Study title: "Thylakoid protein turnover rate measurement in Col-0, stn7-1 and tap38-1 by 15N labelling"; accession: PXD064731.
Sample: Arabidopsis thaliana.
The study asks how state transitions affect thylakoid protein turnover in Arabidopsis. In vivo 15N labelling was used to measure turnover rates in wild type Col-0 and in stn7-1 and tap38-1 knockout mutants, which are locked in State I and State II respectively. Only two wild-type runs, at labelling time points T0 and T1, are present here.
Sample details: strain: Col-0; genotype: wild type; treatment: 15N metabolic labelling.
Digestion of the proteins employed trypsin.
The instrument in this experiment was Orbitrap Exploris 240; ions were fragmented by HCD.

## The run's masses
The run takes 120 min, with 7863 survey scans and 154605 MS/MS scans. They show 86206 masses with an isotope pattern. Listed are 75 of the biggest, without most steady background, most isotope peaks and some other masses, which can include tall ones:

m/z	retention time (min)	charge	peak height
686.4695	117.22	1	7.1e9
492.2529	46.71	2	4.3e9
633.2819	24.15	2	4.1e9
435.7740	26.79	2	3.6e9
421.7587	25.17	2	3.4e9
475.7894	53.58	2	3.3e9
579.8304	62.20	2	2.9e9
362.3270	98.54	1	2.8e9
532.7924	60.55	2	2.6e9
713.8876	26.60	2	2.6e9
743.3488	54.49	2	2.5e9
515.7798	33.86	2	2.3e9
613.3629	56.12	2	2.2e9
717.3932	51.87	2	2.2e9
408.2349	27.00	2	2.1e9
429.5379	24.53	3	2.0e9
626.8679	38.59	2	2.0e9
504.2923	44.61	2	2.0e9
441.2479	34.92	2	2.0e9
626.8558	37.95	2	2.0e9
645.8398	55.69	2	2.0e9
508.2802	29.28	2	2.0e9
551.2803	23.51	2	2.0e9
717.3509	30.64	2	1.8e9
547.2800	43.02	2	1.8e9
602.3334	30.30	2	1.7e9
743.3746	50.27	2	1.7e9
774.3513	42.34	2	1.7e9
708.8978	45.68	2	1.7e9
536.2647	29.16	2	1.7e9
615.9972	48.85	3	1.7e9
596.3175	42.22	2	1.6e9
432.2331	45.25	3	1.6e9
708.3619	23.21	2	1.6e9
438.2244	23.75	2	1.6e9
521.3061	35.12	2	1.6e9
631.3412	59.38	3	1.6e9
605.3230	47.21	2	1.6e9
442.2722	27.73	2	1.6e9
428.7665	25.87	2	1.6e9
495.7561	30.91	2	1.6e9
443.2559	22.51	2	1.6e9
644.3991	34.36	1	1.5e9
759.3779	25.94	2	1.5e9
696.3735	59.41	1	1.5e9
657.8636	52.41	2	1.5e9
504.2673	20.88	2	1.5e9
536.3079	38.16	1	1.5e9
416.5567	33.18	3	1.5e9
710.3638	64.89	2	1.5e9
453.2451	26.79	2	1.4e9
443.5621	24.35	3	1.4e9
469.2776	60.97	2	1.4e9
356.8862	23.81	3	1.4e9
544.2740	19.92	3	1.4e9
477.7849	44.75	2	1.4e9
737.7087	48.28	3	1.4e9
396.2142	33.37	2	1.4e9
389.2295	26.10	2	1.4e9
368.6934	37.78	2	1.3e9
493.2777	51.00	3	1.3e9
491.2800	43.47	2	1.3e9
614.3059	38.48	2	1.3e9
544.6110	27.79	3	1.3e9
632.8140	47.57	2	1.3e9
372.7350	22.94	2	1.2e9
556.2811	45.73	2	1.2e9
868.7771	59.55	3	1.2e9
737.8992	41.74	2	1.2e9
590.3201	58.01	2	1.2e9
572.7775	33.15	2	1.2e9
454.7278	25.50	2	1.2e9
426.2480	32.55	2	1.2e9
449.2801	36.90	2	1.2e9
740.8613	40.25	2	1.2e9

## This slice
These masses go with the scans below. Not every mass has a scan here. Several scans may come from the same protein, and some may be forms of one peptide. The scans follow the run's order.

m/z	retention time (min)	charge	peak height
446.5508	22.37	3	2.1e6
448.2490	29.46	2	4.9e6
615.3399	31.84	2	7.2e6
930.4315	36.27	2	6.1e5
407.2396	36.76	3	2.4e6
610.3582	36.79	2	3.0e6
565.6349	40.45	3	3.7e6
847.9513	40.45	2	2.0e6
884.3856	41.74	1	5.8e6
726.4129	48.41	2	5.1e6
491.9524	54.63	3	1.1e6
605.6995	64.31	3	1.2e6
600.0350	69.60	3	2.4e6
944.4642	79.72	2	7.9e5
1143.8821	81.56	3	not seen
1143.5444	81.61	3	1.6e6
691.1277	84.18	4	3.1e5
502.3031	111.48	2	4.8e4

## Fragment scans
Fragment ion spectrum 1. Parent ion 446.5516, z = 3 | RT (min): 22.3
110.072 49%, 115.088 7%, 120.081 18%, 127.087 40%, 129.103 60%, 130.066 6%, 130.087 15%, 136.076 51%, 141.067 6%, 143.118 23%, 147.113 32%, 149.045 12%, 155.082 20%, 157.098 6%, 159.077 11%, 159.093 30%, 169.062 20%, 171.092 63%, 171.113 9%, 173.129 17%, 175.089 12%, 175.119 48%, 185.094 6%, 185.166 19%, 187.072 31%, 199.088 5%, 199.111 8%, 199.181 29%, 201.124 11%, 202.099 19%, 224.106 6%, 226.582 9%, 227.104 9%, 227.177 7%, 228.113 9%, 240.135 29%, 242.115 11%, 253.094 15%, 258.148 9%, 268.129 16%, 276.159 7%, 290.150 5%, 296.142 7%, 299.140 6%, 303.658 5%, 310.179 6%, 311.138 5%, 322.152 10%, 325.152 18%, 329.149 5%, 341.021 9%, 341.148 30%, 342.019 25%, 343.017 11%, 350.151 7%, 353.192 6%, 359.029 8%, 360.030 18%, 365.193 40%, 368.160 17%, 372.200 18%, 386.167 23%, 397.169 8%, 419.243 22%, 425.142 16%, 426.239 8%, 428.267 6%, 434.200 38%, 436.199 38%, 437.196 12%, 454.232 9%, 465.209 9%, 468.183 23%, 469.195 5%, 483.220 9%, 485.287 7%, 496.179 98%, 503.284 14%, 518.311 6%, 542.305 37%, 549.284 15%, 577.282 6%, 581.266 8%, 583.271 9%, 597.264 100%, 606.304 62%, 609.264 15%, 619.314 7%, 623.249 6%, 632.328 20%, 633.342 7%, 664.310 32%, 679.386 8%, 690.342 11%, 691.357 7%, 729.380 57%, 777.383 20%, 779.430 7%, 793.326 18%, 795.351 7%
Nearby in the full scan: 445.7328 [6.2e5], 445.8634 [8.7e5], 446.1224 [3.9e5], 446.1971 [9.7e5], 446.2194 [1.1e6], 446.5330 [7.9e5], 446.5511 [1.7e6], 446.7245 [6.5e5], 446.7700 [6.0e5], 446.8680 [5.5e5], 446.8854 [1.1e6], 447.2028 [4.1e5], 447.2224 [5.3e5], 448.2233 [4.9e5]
Peak assignments: 147.113 = y1, 276.159 = y2, 503.284 = y4, 632.328 = y5, 729.380 = y6, 365.193 = y6(2+), 253.094 = b2, 425.142 = b4, 496.179 = b5, 609.264 = b6, 129.103 = y1-H2O, 130.087 = y1-NH3, 258.148 = y2-H2O, 130.066 = y2-NH3(2+), 468.183 = a5, 581.266 = a6, 341.148 = int PEN, 454.232 = int LPEN, 583.271 = int PENLE, 110.072 = Imm-H
Top hit: HDDGALPENLEK
Match confidence: 0.99

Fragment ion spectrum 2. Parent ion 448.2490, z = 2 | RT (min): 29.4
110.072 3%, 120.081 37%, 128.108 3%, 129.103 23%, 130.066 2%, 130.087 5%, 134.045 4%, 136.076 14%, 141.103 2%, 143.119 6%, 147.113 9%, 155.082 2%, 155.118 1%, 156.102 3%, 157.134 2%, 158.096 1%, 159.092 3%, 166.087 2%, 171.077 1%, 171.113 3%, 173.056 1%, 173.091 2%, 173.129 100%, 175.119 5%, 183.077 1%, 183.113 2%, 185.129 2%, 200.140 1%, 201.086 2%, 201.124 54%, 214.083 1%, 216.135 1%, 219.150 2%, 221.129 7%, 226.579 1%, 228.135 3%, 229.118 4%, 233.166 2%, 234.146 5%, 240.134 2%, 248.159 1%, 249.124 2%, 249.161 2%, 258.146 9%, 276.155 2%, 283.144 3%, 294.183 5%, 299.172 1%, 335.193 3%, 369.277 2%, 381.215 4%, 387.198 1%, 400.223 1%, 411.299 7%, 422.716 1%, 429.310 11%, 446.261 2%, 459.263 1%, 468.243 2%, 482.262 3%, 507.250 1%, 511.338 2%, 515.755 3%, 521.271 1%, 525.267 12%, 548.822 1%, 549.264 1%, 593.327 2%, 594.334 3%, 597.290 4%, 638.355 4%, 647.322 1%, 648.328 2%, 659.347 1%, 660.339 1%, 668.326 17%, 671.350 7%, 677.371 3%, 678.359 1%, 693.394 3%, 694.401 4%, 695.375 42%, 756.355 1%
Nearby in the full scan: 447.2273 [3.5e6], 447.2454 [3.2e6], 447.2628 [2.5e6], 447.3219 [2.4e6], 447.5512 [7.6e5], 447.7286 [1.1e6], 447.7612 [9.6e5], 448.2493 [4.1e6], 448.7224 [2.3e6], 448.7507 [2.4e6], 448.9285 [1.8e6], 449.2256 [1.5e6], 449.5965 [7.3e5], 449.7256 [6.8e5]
Peak assignments: 147.113 = y1, 294.183 = y2, 381.215 = y3, 468.243 = y4, 525.267 = y5, 638.355 = y6, 695.375 = y7, 201.124 = b2, 258.146 = b3, 129.103 = y1-H2O, 130.087 = y1-NH3, 507.250 = y5-H2O, 677.371 = y7-H2O, 183.113 = b2-H2O, 240.134 = b3-H2O, 173.129 = a2, 143.119 = int LG-CO, 171.113 = int LG, 228.135 = int GLG, 120.081 = Imm-F
Top hit: SLGLGSSFK
Match confidence: 0.99
Further peaks fit a co-eluting peptide: DIADFTSK [z=2] - 229.118 = b2, 234.146 = y2, 335.193 = y3, 482.262 = y4, 597.290 = y5, 668.326 = y6

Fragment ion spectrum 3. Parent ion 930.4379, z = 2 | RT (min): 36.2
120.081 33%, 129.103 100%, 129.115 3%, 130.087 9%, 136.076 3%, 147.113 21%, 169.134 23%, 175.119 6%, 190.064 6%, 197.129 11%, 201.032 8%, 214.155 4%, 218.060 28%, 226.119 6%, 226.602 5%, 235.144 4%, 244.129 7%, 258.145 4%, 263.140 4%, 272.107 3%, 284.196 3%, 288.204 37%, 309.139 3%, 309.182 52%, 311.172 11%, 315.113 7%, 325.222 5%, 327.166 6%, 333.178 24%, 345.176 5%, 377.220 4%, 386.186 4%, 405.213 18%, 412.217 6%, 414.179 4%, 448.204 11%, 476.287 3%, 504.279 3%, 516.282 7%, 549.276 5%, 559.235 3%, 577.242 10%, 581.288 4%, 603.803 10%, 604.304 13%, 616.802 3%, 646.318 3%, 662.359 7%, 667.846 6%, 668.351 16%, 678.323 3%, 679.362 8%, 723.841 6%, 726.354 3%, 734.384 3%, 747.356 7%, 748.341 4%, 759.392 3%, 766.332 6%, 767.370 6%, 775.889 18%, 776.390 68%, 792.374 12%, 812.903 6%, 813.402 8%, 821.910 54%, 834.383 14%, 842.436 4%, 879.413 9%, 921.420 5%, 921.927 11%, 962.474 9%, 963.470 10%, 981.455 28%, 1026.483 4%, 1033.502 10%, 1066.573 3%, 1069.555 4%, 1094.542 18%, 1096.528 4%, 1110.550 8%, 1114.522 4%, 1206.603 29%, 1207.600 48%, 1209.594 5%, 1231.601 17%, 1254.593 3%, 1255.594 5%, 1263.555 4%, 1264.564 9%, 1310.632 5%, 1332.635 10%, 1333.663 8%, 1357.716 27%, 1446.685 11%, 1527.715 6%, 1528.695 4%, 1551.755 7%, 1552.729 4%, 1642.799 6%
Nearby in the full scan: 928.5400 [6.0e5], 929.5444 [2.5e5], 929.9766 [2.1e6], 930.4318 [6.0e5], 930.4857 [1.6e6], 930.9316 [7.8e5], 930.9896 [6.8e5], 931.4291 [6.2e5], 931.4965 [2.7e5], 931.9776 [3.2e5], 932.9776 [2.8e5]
Peak assignments: 147.113 = y1, 333.178 = y3, 448.204 = y4, 577.242 = y5, 747.356 = y7, 834.383 = y8, 981.455 = y9, 1094.542 = y10, 1231.601 = y11, 1332.635 = y12, 1446.685 = y13, 723.841 = y13(2+), 1642.799 = y15, 821.910 = y15(2+), 218.060 = b2, 315.113 = b3, 414.179 = b4, 766.332 = b7, 879.413 = b8, 1026.483 = b9, 1527.715 = b14, 129.103 = y1-H2O, 130.087 = y1-NH3, 258.145 = y2-H2O, 559.235 = y5-H2O, 812.903 = y15-H2O(2+), 813.402 = y15-NH3(2+), 190.064 = a2, 386.186 = a4, 921.420 = p-H2O(2+), 921.927 = p-NH3(2+), 311.172 = int PVN, 405.213 = int LFSG, 412.217 = int PVNT, 549.276 = int PVNTH, 662.359 = int PVNTHL, 120.081 = Imm-F
Top hit: GC[Carbamidomethyl]PVNTHLFSGIEDGEK
Match confidence: 0.99

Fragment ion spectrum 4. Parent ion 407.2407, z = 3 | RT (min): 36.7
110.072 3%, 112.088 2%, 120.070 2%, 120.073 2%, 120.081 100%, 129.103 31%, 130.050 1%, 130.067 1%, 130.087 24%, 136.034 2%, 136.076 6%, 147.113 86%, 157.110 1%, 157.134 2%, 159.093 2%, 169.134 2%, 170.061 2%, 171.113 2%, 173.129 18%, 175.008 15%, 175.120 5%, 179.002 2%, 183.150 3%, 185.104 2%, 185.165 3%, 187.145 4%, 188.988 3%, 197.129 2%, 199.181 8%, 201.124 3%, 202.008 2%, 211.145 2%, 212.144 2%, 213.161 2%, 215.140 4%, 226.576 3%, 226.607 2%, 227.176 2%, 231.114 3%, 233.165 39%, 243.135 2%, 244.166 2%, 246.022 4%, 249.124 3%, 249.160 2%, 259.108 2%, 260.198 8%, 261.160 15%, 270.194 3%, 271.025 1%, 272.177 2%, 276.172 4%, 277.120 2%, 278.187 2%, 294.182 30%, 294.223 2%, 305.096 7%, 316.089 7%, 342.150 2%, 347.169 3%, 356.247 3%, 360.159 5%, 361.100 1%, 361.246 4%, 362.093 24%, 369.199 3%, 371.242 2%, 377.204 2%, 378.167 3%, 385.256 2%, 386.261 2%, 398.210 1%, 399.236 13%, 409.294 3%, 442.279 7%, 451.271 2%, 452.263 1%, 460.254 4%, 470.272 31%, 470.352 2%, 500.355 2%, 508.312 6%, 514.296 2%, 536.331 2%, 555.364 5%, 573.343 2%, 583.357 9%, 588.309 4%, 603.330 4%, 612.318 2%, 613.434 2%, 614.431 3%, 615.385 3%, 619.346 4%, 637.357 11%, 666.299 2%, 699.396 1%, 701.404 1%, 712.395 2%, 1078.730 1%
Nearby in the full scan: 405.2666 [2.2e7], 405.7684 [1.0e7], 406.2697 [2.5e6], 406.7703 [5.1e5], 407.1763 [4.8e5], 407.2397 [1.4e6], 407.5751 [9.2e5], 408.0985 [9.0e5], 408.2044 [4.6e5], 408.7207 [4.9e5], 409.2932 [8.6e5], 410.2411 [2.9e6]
Peak assignments: 147.113 = y1, 260.198 = y2, 361.246 = y3, 508.312 = y4, 637.357 = y5, 270.194 = b2, 399.236 = b3, 470.272 = b4, 583.357 = b5, 712.395 = b6, 129.103 = y1-H2O, 130.087 = y1-NH3, 619.346 = y5-H2O, 452.263 = b4-H2O, 371.242 = a3, 442.279 = a4, 555.364 = a5, 187.145 = int TI-CO, 197.129 = int TI-H2O, 215.140 = int TI, 231.114 = int FT-H2O, 243.135 = int IE, 249.124 = int FT, 259.108 = int EF-H2O, 277.120 = int EF, 360.159 = int EFT-H2O, 378.167 = int EFT, 112.088 = Imm-R-NH3, 120.081 = Imm-F
Top hit: RIEAIEFTIK
Match confidence: 0.99

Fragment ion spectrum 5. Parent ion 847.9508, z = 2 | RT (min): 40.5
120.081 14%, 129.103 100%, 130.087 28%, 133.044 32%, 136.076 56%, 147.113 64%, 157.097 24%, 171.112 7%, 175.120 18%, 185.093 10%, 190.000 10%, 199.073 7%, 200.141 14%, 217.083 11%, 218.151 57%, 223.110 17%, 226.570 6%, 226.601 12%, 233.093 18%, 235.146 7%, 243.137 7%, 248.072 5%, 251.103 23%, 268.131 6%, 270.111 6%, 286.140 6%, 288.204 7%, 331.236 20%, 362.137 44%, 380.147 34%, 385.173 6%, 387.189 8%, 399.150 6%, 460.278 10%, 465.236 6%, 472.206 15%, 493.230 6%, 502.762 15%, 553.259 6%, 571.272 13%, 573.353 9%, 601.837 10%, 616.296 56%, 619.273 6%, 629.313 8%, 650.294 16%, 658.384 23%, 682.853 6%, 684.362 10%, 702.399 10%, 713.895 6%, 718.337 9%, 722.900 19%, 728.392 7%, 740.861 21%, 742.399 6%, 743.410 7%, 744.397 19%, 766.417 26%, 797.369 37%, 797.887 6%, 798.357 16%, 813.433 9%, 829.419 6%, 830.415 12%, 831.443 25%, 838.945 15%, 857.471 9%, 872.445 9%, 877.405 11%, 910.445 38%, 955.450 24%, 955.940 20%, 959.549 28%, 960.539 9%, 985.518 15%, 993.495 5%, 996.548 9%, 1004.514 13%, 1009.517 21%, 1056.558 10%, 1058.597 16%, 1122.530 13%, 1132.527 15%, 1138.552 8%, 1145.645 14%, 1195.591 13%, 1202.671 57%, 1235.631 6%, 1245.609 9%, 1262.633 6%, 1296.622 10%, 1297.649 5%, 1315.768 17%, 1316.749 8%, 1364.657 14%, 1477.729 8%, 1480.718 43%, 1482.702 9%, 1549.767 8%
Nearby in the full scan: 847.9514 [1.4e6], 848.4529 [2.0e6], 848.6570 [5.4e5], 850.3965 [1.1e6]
Peak assignments: 147.113 = y1, 218.151 = y2, 331.236 = y3, 460.278 = y4, 573.353 = y5, 702.399 = y6, 831.443 = y7, 959.549 = y8, 1058.597 = y9, 1145.645 = y10, 1202.671 = y11, 601.837 = y11(2+), 1315.768 = y12, 658.384 = y12(2+), 722.900 = y13(2+), 766.417 = y14(2+), 251.103 = b2, 380.147 = b3, 493.230 = b4, 993.495 = b9, 1122.530 = b10, 1235.631 = b11, 1364.657 = b12, 1477.729 = b13, 129.103 = y1-H2O, 130.087 = y1-NH3, 200.141 = y2-H2O, 813.433 = y7-H2O, 713.895 = y13-H2O(2+), 233.093 = b2-H2O, 362.137 = b3-H2O, 619.273 = b6-H2O, 718.337 = b7-H2O, 553.259 = b10-NH3(2+), 223.110 = a2, 465.236 = a4, 838.945 = p-H2O(2+), 171.112 = int LG, 199.073 = int SE-H2O, 217.083 = int SE, 243.137 = int EL, 387.189 = int KEE, 136.076 = Imm-Y
Top hit: YSELGSVKEELELAK
Match confidence: 0.99

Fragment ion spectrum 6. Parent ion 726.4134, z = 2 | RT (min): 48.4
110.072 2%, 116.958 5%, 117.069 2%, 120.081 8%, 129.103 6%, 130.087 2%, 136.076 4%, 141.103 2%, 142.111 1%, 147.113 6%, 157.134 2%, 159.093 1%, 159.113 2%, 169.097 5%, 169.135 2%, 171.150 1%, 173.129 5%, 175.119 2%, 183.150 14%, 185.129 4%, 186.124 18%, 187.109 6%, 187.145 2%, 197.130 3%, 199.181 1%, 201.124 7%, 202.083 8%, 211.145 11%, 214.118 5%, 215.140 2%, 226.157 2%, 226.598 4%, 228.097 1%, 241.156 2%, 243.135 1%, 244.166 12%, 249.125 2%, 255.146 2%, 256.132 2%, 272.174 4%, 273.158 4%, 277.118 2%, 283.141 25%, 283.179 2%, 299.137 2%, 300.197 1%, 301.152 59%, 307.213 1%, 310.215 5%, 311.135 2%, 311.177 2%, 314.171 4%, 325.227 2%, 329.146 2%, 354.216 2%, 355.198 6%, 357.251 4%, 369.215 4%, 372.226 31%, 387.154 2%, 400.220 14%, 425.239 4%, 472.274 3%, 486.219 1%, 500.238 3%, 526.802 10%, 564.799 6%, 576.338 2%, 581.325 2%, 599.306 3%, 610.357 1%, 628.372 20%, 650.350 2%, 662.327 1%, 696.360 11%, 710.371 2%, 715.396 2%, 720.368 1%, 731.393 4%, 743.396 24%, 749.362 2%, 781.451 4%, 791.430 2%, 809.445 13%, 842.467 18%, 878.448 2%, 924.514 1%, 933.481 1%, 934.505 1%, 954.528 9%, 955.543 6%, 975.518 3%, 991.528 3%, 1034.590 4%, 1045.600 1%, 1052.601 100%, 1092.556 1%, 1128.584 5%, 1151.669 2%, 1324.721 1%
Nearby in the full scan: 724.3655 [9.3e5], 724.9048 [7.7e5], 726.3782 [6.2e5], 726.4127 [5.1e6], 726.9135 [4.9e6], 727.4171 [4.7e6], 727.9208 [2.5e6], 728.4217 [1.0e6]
Peak assignments: 147.113 = y1, 244.166 = y2, 357.251 = y3, 472.274 = y4, 628.372 = y6, 743.396 = y7, 842.467 = y8, 955.543 = y9, 1052.601 = y10, 526.802 = y10(2+), 1151.669 = y11, 576.338 = y11(2+), 187.109 = b2, 301.152 = b3, 400.220 = b4, 610.357 = b6, 129.103 = y1-H2O, 130.087 = y1-NH3, 226.157 = y2-H2O, 1034.590 = y10-H2O, 169.097 = b2-H2O, 283.141 = b3-H2O, 159.113 = a2, 273.158 = a3, 372.226 = a4, 169.135 = int VP-CO, 183.150 = int PI-CO, 186.124 = int NV-CO, 197.130 = int VP, 202.083 = int SN, 211.145 = int PI, 214.118 = int NV, 310.215 = int VPI, 387.154 = int N[Deamidated]GVD, 425.239 = int PIVN[Deamidated]
Top hit: VSNVPIVN[Deamidated]GVDLPK
Match confidence: 0.99

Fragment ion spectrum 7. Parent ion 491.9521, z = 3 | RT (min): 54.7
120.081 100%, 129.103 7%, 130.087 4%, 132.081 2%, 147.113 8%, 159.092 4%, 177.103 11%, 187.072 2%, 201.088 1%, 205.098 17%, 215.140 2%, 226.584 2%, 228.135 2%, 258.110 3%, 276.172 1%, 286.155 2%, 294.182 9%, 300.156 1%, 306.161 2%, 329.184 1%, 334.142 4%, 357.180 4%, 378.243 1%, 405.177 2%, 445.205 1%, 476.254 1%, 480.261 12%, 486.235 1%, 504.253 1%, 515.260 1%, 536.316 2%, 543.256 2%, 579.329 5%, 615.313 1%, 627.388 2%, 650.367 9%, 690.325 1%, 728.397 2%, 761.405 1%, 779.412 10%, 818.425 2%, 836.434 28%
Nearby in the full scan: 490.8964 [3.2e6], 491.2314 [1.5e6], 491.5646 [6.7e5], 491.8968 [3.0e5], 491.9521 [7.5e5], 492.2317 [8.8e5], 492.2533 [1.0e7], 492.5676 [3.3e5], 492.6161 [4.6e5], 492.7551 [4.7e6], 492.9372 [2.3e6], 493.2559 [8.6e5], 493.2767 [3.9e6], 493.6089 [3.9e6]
Peak assignments: 276.172 = y2, 536.316 = y4, 215.140 = b2, 615.313 = b5, 728.397 = b6, 650.367 = b11(2+), 120.081 = Imm-F
Top hit: TLREDLPLLFTR
Match confidence: 0.65
Further peaks fit a co-eluting peptide: FGEAVWFK [z=2] - 147.113 = y1, 205.098 = b2, 294.182 = y2, 334.142 = b3, 405.177 = b4, 480.261 = y3, 579.329 = y4, 690.325 = b6, 779.412 = y6, 836.434 = y7

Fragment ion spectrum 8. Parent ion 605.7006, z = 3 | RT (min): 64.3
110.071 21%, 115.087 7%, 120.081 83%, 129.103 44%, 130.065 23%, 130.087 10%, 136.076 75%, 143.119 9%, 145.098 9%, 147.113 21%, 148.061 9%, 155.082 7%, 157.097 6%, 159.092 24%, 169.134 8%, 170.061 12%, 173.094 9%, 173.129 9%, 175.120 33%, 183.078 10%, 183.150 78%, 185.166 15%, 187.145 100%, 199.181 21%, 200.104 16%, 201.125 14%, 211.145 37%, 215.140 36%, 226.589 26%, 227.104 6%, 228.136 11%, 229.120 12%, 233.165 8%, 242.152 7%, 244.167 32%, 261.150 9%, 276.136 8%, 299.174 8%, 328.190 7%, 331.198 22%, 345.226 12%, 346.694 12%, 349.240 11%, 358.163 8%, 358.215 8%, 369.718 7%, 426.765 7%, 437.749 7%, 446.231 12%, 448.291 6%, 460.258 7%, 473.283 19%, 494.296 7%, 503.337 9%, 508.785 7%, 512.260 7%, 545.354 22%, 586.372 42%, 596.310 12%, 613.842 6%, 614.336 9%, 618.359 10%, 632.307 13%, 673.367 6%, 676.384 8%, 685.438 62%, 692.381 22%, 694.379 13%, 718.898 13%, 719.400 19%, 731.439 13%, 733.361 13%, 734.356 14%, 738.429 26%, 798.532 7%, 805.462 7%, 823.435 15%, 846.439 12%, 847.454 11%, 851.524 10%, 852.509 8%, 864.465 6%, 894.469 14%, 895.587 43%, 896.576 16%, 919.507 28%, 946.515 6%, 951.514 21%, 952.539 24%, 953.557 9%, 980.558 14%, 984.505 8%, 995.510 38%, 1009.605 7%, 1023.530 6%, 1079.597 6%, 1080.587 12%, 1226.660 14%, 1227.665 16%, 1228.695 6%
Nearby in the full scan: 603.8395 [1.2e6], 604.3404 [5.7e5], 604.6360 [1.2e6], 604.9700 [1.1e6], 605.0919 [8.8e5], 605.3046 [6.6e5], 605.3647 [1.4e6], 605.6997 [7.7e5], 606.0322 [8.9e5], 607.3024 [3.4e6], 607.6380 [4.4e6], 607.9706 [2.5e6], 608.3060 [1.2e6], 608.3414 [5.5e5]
Peak assignments: 175.120 = y1, 345.226 = y3, 473.283 = y4, 586.372 = y5, 685.438 = y6, 798.532 = y7, 895.587 = y8, 448.291 = y8(2+), 1009.605 = y9, 545.354 = b5, 692.381 = b6, 346.694 = b6(2+), 805.462 = b7, 919.507 = b8, 460.258 = b8(2+), 508.785 = b9(2+), 211.145 = b2-NH3, 358.215 = b3-NH3, 299.174 = int LQG, 120.081 = Imm-F
Top hit: KVFGLM[Oxidation]INPLVLQGIR as its M+1 isotope
Match confidence: 0.99

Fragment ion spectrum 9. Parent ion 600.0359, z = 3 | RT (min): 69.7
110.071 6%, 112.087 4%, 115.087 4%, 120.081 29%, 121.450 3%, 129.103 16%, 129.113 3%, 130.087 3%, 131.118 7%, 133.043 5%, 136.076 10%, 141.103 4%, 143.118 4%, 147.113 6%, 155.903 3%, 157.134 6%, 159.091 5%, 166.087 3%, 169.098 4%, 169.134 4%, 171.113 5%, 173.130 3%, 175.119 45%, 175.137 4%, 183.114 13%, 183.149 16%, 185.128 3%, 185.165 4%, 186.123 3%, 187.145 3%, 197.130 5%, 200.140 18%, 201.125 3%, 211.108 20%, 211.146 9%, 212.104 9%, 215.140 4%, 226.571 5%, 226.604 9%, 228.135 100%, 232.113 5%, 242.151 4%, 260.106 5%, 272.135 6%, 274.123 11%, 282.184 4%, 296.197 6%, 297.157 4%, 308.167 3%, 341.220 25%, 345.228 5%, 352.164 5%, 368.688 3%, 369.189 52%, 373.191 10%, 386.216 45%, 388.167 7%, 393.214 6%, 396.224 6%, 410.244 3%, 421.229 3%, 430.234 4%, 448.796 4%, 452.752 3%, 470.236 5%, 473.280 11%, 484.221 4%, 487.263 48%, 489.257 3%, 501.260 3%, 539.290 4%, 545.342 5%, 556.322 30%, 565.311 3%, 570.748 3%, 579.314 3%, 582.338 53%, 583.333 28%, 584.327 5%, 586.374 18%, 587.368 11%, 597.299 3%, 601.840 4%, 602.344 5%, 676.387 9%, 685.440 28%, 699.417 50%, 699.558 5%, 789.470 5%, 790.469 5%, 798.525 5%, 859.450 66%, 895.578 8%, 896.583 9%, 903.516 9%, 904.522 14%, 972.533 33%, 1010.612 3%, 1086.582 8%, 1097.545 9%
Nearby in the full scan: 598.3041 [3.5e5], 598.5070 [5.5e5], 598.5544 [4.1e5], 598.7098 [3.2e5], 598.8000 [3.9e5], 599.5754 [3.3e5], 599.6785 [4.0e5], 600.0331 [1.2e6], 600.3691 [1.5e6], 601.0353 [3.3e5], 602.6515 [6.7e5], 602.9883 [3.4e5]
Peak assignments: 175.119 = y1, 345.228 = y3, 473.280 = y4, 586.374 = y5, 685.440 = y6, 798.525 = y7, 895.578 = y8, 545.342 = b5, 676.387 = b6, 789.470 = b7, 903.516 = b8, 211.146 = b2-NH3, 112.087 = Imm-R-NH3, 120.081 = Imm-F, 129.113 = Imm-R, 896.583 = y8 13C
Top hit: KVFGLMINPLVLQGIR
Match confidence: 0.99

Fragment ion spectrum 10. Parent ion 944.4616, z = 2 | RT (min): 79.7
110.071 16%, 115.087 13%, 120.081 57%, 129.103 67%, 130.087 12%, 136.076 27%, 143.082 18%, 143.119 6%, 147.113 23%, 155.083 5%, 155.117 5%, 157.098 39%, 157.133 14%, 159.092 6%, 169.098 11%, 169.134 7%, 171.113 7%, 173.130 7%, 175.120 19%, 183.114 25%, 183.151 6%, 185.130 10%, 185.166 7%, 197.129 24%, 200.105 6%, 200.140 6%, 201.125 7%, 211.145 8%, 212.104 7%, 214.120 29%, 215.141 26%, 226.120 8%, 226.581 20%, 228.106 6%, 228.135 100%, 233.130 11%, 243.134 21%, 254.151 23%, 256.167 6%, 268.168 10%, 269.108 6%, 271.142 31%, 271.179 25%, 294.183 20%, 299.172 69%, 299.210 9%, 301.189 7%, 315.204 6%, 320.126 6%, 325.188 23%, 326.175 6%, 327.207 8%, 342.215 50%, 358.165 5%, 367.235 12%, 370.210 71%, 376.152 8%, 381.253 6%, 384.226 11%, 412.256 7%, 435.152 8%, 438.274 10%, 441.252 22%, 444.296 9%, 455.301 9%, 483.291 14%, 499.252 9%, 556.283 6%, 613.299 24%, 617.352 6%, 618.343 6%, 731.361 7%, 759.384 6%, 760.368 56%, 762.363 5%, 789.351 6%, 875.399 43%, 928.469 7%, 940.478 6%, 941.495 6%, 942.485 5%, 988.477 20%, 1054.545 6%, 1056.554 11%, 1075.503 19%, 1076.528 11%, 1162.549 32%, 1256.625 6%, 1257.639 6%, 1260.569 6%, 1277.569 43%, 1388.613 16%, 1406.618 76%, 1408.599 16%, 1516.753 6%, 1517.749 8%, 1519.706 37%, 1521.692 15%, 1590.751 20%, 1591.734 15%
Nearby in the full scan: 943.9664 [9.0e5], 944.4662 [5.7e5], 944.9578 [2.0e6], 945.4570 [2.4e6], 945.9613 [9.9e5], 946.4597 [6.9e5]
Peak assignments: 175.120 = y1, 1591.734 = y16, 441.252 = b5, 556.283 = b6, 942.485 = b10, 1056.554 = b11
Top hit: KPAGSDSVSLNASEPGSER
Match confidence: 0.45

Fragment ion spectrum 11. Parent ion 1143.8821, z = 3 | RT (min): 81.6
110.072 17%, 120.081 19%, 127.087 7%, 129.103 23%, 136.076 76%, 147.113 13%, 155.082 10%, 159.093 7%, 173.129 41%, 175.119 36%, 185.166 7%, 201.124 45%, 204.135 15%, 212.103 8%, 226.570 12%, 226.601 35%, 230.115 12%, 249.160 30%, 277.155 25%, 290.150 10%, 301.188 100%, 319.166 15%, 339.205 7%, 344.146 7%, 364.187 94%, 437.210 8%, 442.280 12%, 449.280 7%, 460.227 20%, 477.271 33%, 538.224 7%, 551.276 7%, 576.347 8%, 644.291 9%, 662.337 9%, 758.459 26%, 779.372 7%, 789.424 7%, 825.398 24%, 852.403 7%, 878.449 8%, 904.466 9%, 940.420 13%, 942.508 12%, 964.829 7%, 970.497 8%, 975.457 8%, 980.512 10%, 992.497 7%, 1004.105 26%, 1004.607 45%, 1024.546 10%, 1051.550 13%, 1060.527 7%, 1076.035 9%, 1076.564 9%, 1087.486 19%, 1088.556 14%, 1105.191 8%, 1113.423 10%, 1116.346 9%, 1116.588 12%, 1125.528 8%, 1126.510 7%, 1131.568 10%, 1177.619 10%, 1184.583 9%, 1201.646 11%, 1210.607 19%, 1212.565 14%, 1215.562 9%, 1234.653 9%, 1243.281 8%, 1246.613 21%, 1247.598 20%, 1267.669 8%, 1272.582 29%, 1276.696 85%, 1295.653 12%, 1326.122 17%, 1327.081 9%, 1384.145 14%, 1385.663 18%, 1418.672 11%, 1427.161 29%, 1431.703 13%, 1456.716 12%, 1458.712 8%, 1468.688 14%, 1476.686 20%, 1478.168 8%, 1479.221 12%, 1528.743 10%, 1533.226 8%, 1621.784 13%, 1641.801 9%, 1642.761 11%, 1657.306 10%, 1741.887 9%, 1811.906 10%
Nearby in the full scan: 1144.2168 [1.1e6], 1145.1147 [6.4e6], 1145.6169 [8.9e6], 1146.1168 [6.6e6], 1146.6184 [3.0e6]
Peak assignments: 175.119 = y1, 290.150 = y2, 662.337 = y5, 825.398 = y6, 940.420 = y7, 1087.486 = y8, 1215.562 = y9, 1272.582 = y10, 1385.663 = y11, 1456.716 = y12, 1641.801 = y14, 1811.906 = y16, 1125.528 = y20(2+), 1326.122 = y24(2+), 1427.161 = y26(2+), 1476.686 = y27(2+), 1533.226 = y28(2+), 201.124 = b2, 364.187 = b3, 477.271 = b4, 576.347 = b5, 1384.145 = b26(2+), 173.129 = a2, 449.280 = a4, 110.072 = Imm-H, 120.081 = Imm-F, 136.076 = Imm-Y, 159.093 = Imm-W
Top hit: SIYIVSDGTGWTAEHAVNAALGQFDYC[Carbamidomethyl]LVDR as its M+1 isotope
Match confidence: 0.98

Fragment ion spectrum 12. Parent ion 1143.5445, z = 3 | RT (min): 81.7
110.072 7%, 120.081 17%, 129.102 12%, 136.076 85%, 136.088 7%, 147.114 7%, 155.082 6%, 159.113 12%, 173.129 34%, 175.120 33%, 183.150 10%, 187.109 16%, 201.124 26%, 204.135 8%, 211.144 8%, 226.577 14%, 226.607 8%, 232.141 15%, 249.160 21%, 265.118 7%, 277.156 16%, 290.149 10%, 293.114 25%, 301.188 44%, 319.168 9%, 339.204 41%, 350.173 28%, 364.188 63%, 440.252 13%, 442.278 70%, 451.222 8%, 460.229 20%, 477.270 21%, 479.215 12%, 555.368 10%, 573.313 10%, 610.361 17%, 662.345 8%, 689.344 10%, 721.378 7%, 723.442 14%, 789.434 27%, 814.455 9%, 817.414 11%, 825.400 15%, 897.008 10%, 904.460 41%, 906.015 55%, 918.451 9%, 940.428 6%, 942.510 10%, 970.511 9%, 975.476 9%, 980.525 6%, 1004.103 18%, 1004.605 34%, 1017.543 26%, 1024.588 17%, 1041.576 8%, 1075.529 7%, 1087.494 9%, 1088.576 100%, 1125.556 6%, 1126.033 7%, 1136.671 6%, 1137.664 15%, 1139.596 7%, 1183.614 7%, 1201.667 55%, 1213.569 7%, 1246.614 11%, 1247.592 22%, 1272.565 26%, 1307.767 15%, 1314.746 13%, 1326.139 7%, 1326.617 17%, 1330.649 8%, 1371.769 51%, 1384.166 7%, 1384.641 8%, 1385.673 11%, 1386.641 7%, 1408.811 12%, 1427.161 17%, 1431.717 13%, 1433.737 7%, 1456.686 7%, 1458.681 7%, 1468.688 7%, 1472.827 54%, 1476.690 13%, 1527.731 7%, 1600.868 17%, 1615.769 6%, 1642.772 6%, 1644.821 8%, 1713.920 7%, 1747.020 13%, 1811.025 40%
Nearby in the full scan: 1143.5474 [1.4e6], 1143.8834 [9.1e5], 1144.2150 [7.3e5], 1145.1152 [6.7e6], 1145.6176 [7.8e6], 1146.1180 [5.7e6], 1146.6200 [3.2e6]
Peak assignments: 175.120 = y1, 290.149 = y2, 662.345 = y5, 825.400 = y6, 940.428 = y7, 1087.494 = y8, 1272.565 = y10, 1385.673 = y11, 1456.686 = y12, 1527.731 = y13, 1125.556 = y20(2+), 1326.139 = y24(2+), 1427.161 = y26(2+), 1476.690 = y27(2+), 201.124 = b2, 364.188 = b3, 477.270 = b4, 1384.166 = b26(2+), 817.414 = b8-H2O, 918.451 = b9-H2O, 975.476 = b10-H2O, 173.129 = a2, 110.072 = Imm-H, 120.081 = Imm-F, 136.076 = Imm-Y
Top hit: SIYIVSDGTGWTAEHAVNAALGQFDYC[Carbamidomethyl]LVDR
Match confidence: 0.99

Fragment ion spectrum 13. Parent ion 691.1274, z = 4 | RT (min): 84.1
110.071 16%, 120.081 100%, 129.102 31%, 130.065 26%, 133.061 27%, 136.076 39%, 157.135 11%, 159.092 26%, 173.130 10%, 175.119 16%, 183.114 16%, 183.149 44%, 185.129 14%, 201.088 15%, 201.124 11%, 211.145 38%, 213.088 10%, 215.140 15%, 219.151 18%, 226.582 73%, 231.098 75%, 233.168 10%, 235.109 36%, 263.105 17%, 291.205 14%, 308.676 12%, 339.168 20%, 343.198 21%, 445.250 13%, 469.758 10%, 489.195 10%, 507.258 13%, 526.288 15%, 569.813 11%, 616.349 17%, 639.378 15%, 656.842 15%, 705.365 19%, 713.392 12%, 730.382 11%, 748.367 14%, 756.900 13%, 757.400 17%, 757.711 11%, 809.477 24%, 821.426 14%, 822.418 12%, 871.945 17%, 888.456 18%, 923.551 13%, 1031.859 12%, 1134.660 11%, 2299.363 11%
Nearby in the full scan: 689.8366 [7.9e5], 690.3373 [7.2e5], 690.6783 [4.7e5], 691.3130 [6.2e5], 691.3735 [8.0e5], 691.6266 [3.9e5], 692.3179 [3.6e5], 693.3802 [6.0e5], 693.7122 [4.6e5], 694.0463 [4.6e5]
Peak assignments: 175.119 = y1, 616.349 = y6, 308.676 = y6(2+), 730.382 = y7, 888.456 = y9, 569.813 = y11(2+), 656.842 = y13(2+), 713.392 = y14(2+), 756.900 = y15(2+), 821.426 = y16(2+), 871.945 = y17(2+), 211.145 = b2, 526.288 = b5, 639.378 = b6, 809.477 = b8, 748.367 = y15-NH3(2+), 183.149 = a2, 110.071 = Imm-H, 757.400 = y15(2+) 13C
Top hit: IPSLDILGPITESISSHLGTNPSGLSR
Match confidence: 0.99

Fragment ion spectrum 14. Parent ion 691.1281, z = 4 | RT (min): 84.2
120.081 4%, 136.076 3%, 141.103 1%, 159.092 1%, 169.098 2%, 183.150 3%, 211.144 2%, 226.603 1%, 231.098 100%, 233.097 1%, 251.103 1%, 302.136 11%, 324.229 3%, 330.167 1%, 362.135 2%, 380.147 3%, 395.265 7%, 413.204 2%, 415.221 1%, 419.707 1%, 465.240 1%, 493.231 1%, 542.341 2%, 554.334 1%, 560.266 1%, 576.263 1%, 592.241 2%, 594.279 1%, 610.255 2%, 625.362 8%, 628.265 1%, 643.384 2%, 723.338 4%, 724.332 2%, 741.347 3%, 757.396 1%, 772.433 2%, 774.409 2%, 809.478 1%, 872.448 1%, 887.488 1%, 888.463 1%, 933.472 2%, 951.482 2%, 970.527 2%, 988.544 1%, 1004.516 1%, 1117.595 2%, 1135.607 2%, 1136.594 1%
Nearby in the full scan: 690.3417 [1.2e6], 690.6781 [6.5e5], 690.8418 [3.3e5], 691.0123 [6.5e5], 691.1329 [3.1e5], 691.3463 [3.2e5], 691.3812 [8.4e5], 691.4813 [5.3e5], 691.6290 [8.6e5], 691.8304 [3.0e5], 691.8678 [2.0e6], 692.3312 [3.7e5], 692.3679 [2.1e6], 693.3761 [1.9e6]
The same precursor as scan 13 and at about the same time. Recurring here: that scan's b2, b8 and y9.
Peak assignments: 888.463 = y9, 211.144 = b2, 809.478 = b8, 183.150 = a2
Top hit: IPSLDILGPITESISSHLGTNPSGLSR
Match confidence: 0.60

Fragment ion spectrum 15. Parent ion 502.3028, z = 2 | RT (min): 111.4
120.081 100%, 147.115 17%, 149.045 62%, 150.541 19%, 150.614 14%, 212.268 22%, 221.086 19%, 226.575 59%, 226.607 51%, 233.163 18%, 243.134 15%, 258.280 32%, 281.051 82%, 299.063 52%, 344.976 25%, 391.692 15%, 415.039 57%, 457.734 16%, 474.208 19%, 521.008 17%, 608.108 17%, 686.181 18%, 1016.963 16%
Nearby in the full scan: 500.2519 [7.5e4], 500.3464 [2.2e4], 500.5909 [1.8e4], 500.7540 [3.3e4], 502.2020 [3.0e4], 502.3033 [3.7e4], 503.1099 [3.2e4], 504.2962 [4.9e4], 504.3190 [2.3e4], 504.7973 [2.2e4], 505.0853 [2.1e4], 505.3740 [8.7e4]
Peak assignments: none
Top hit: unassigned

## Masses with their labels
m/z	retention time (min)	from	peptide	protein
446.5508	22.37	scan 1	HDDGALPENLEK	RP1
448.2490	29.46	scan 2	SLGLGSSFK	RP1
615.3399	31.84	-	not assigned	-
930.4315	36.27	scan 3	GC[Carbamidomethyl]PVNTHLFSGIEDGEK	RP1
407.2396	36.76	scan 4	RIEAIEFTIK	RP1 (or a close relative)
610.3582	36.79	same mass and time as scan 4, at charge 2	RIEAIEFTIK	RP1 (or a close relative)
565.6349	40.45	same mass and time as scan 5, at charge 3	YSELGSVKEELELAK	RP1
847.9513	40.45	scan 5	YSELGSVKEELELAK	RP1
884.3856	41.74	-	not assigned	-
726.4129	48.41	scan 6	VSNVPIVN[Deamidated]GVDLPK	RP1
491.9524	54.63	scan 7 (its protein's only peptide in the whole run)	TLREDLPLLFTR (uncertain)	hypothetical protein (A0A7G2DVU5), if the peptide is right (rests on one peptide)
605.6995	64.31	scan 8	KVFGLM[Oxidation]INPLVLQGIR as its M+1 isotope	RP1
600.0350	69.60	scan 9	KVFGLMINPLVLQGIR	RP1
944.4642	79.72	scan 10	KPAGSDSVSLNASEPGSER (only a guess)	RP1, if the peptide is right
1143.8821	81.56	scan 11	SIYIVSDGTGWTAEHAVNAALGQFDYC[Carbamidomethyl]LVDR as its M+1 isotope	RP1
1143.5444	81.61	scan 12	SIYIVSDGTGWTAEHAVNAALGQFDYC[Carbamidomethyl]LVDR	RP1
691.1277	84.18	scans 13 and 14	IPSLDILGPITESISSHLGTNPSGLSR	RP1
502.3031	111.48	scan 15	not assigned	-

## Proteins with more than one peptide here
- Scans 1, 2, 3, 4, 5, 6, 8, 9, 11, 12 and 13: 9 peptides of Pyruvate, phosphate dikinase regulatory protein 1, chloroplastic (RP1, O49562). These scans cover residues 117-164, 201-227, 241-262, 289-302, 311-326, 332-340 and 343-357 of its 403 residues. 1 of the peptides could also come from a close relative. Scans 10 and 14 may belong here too.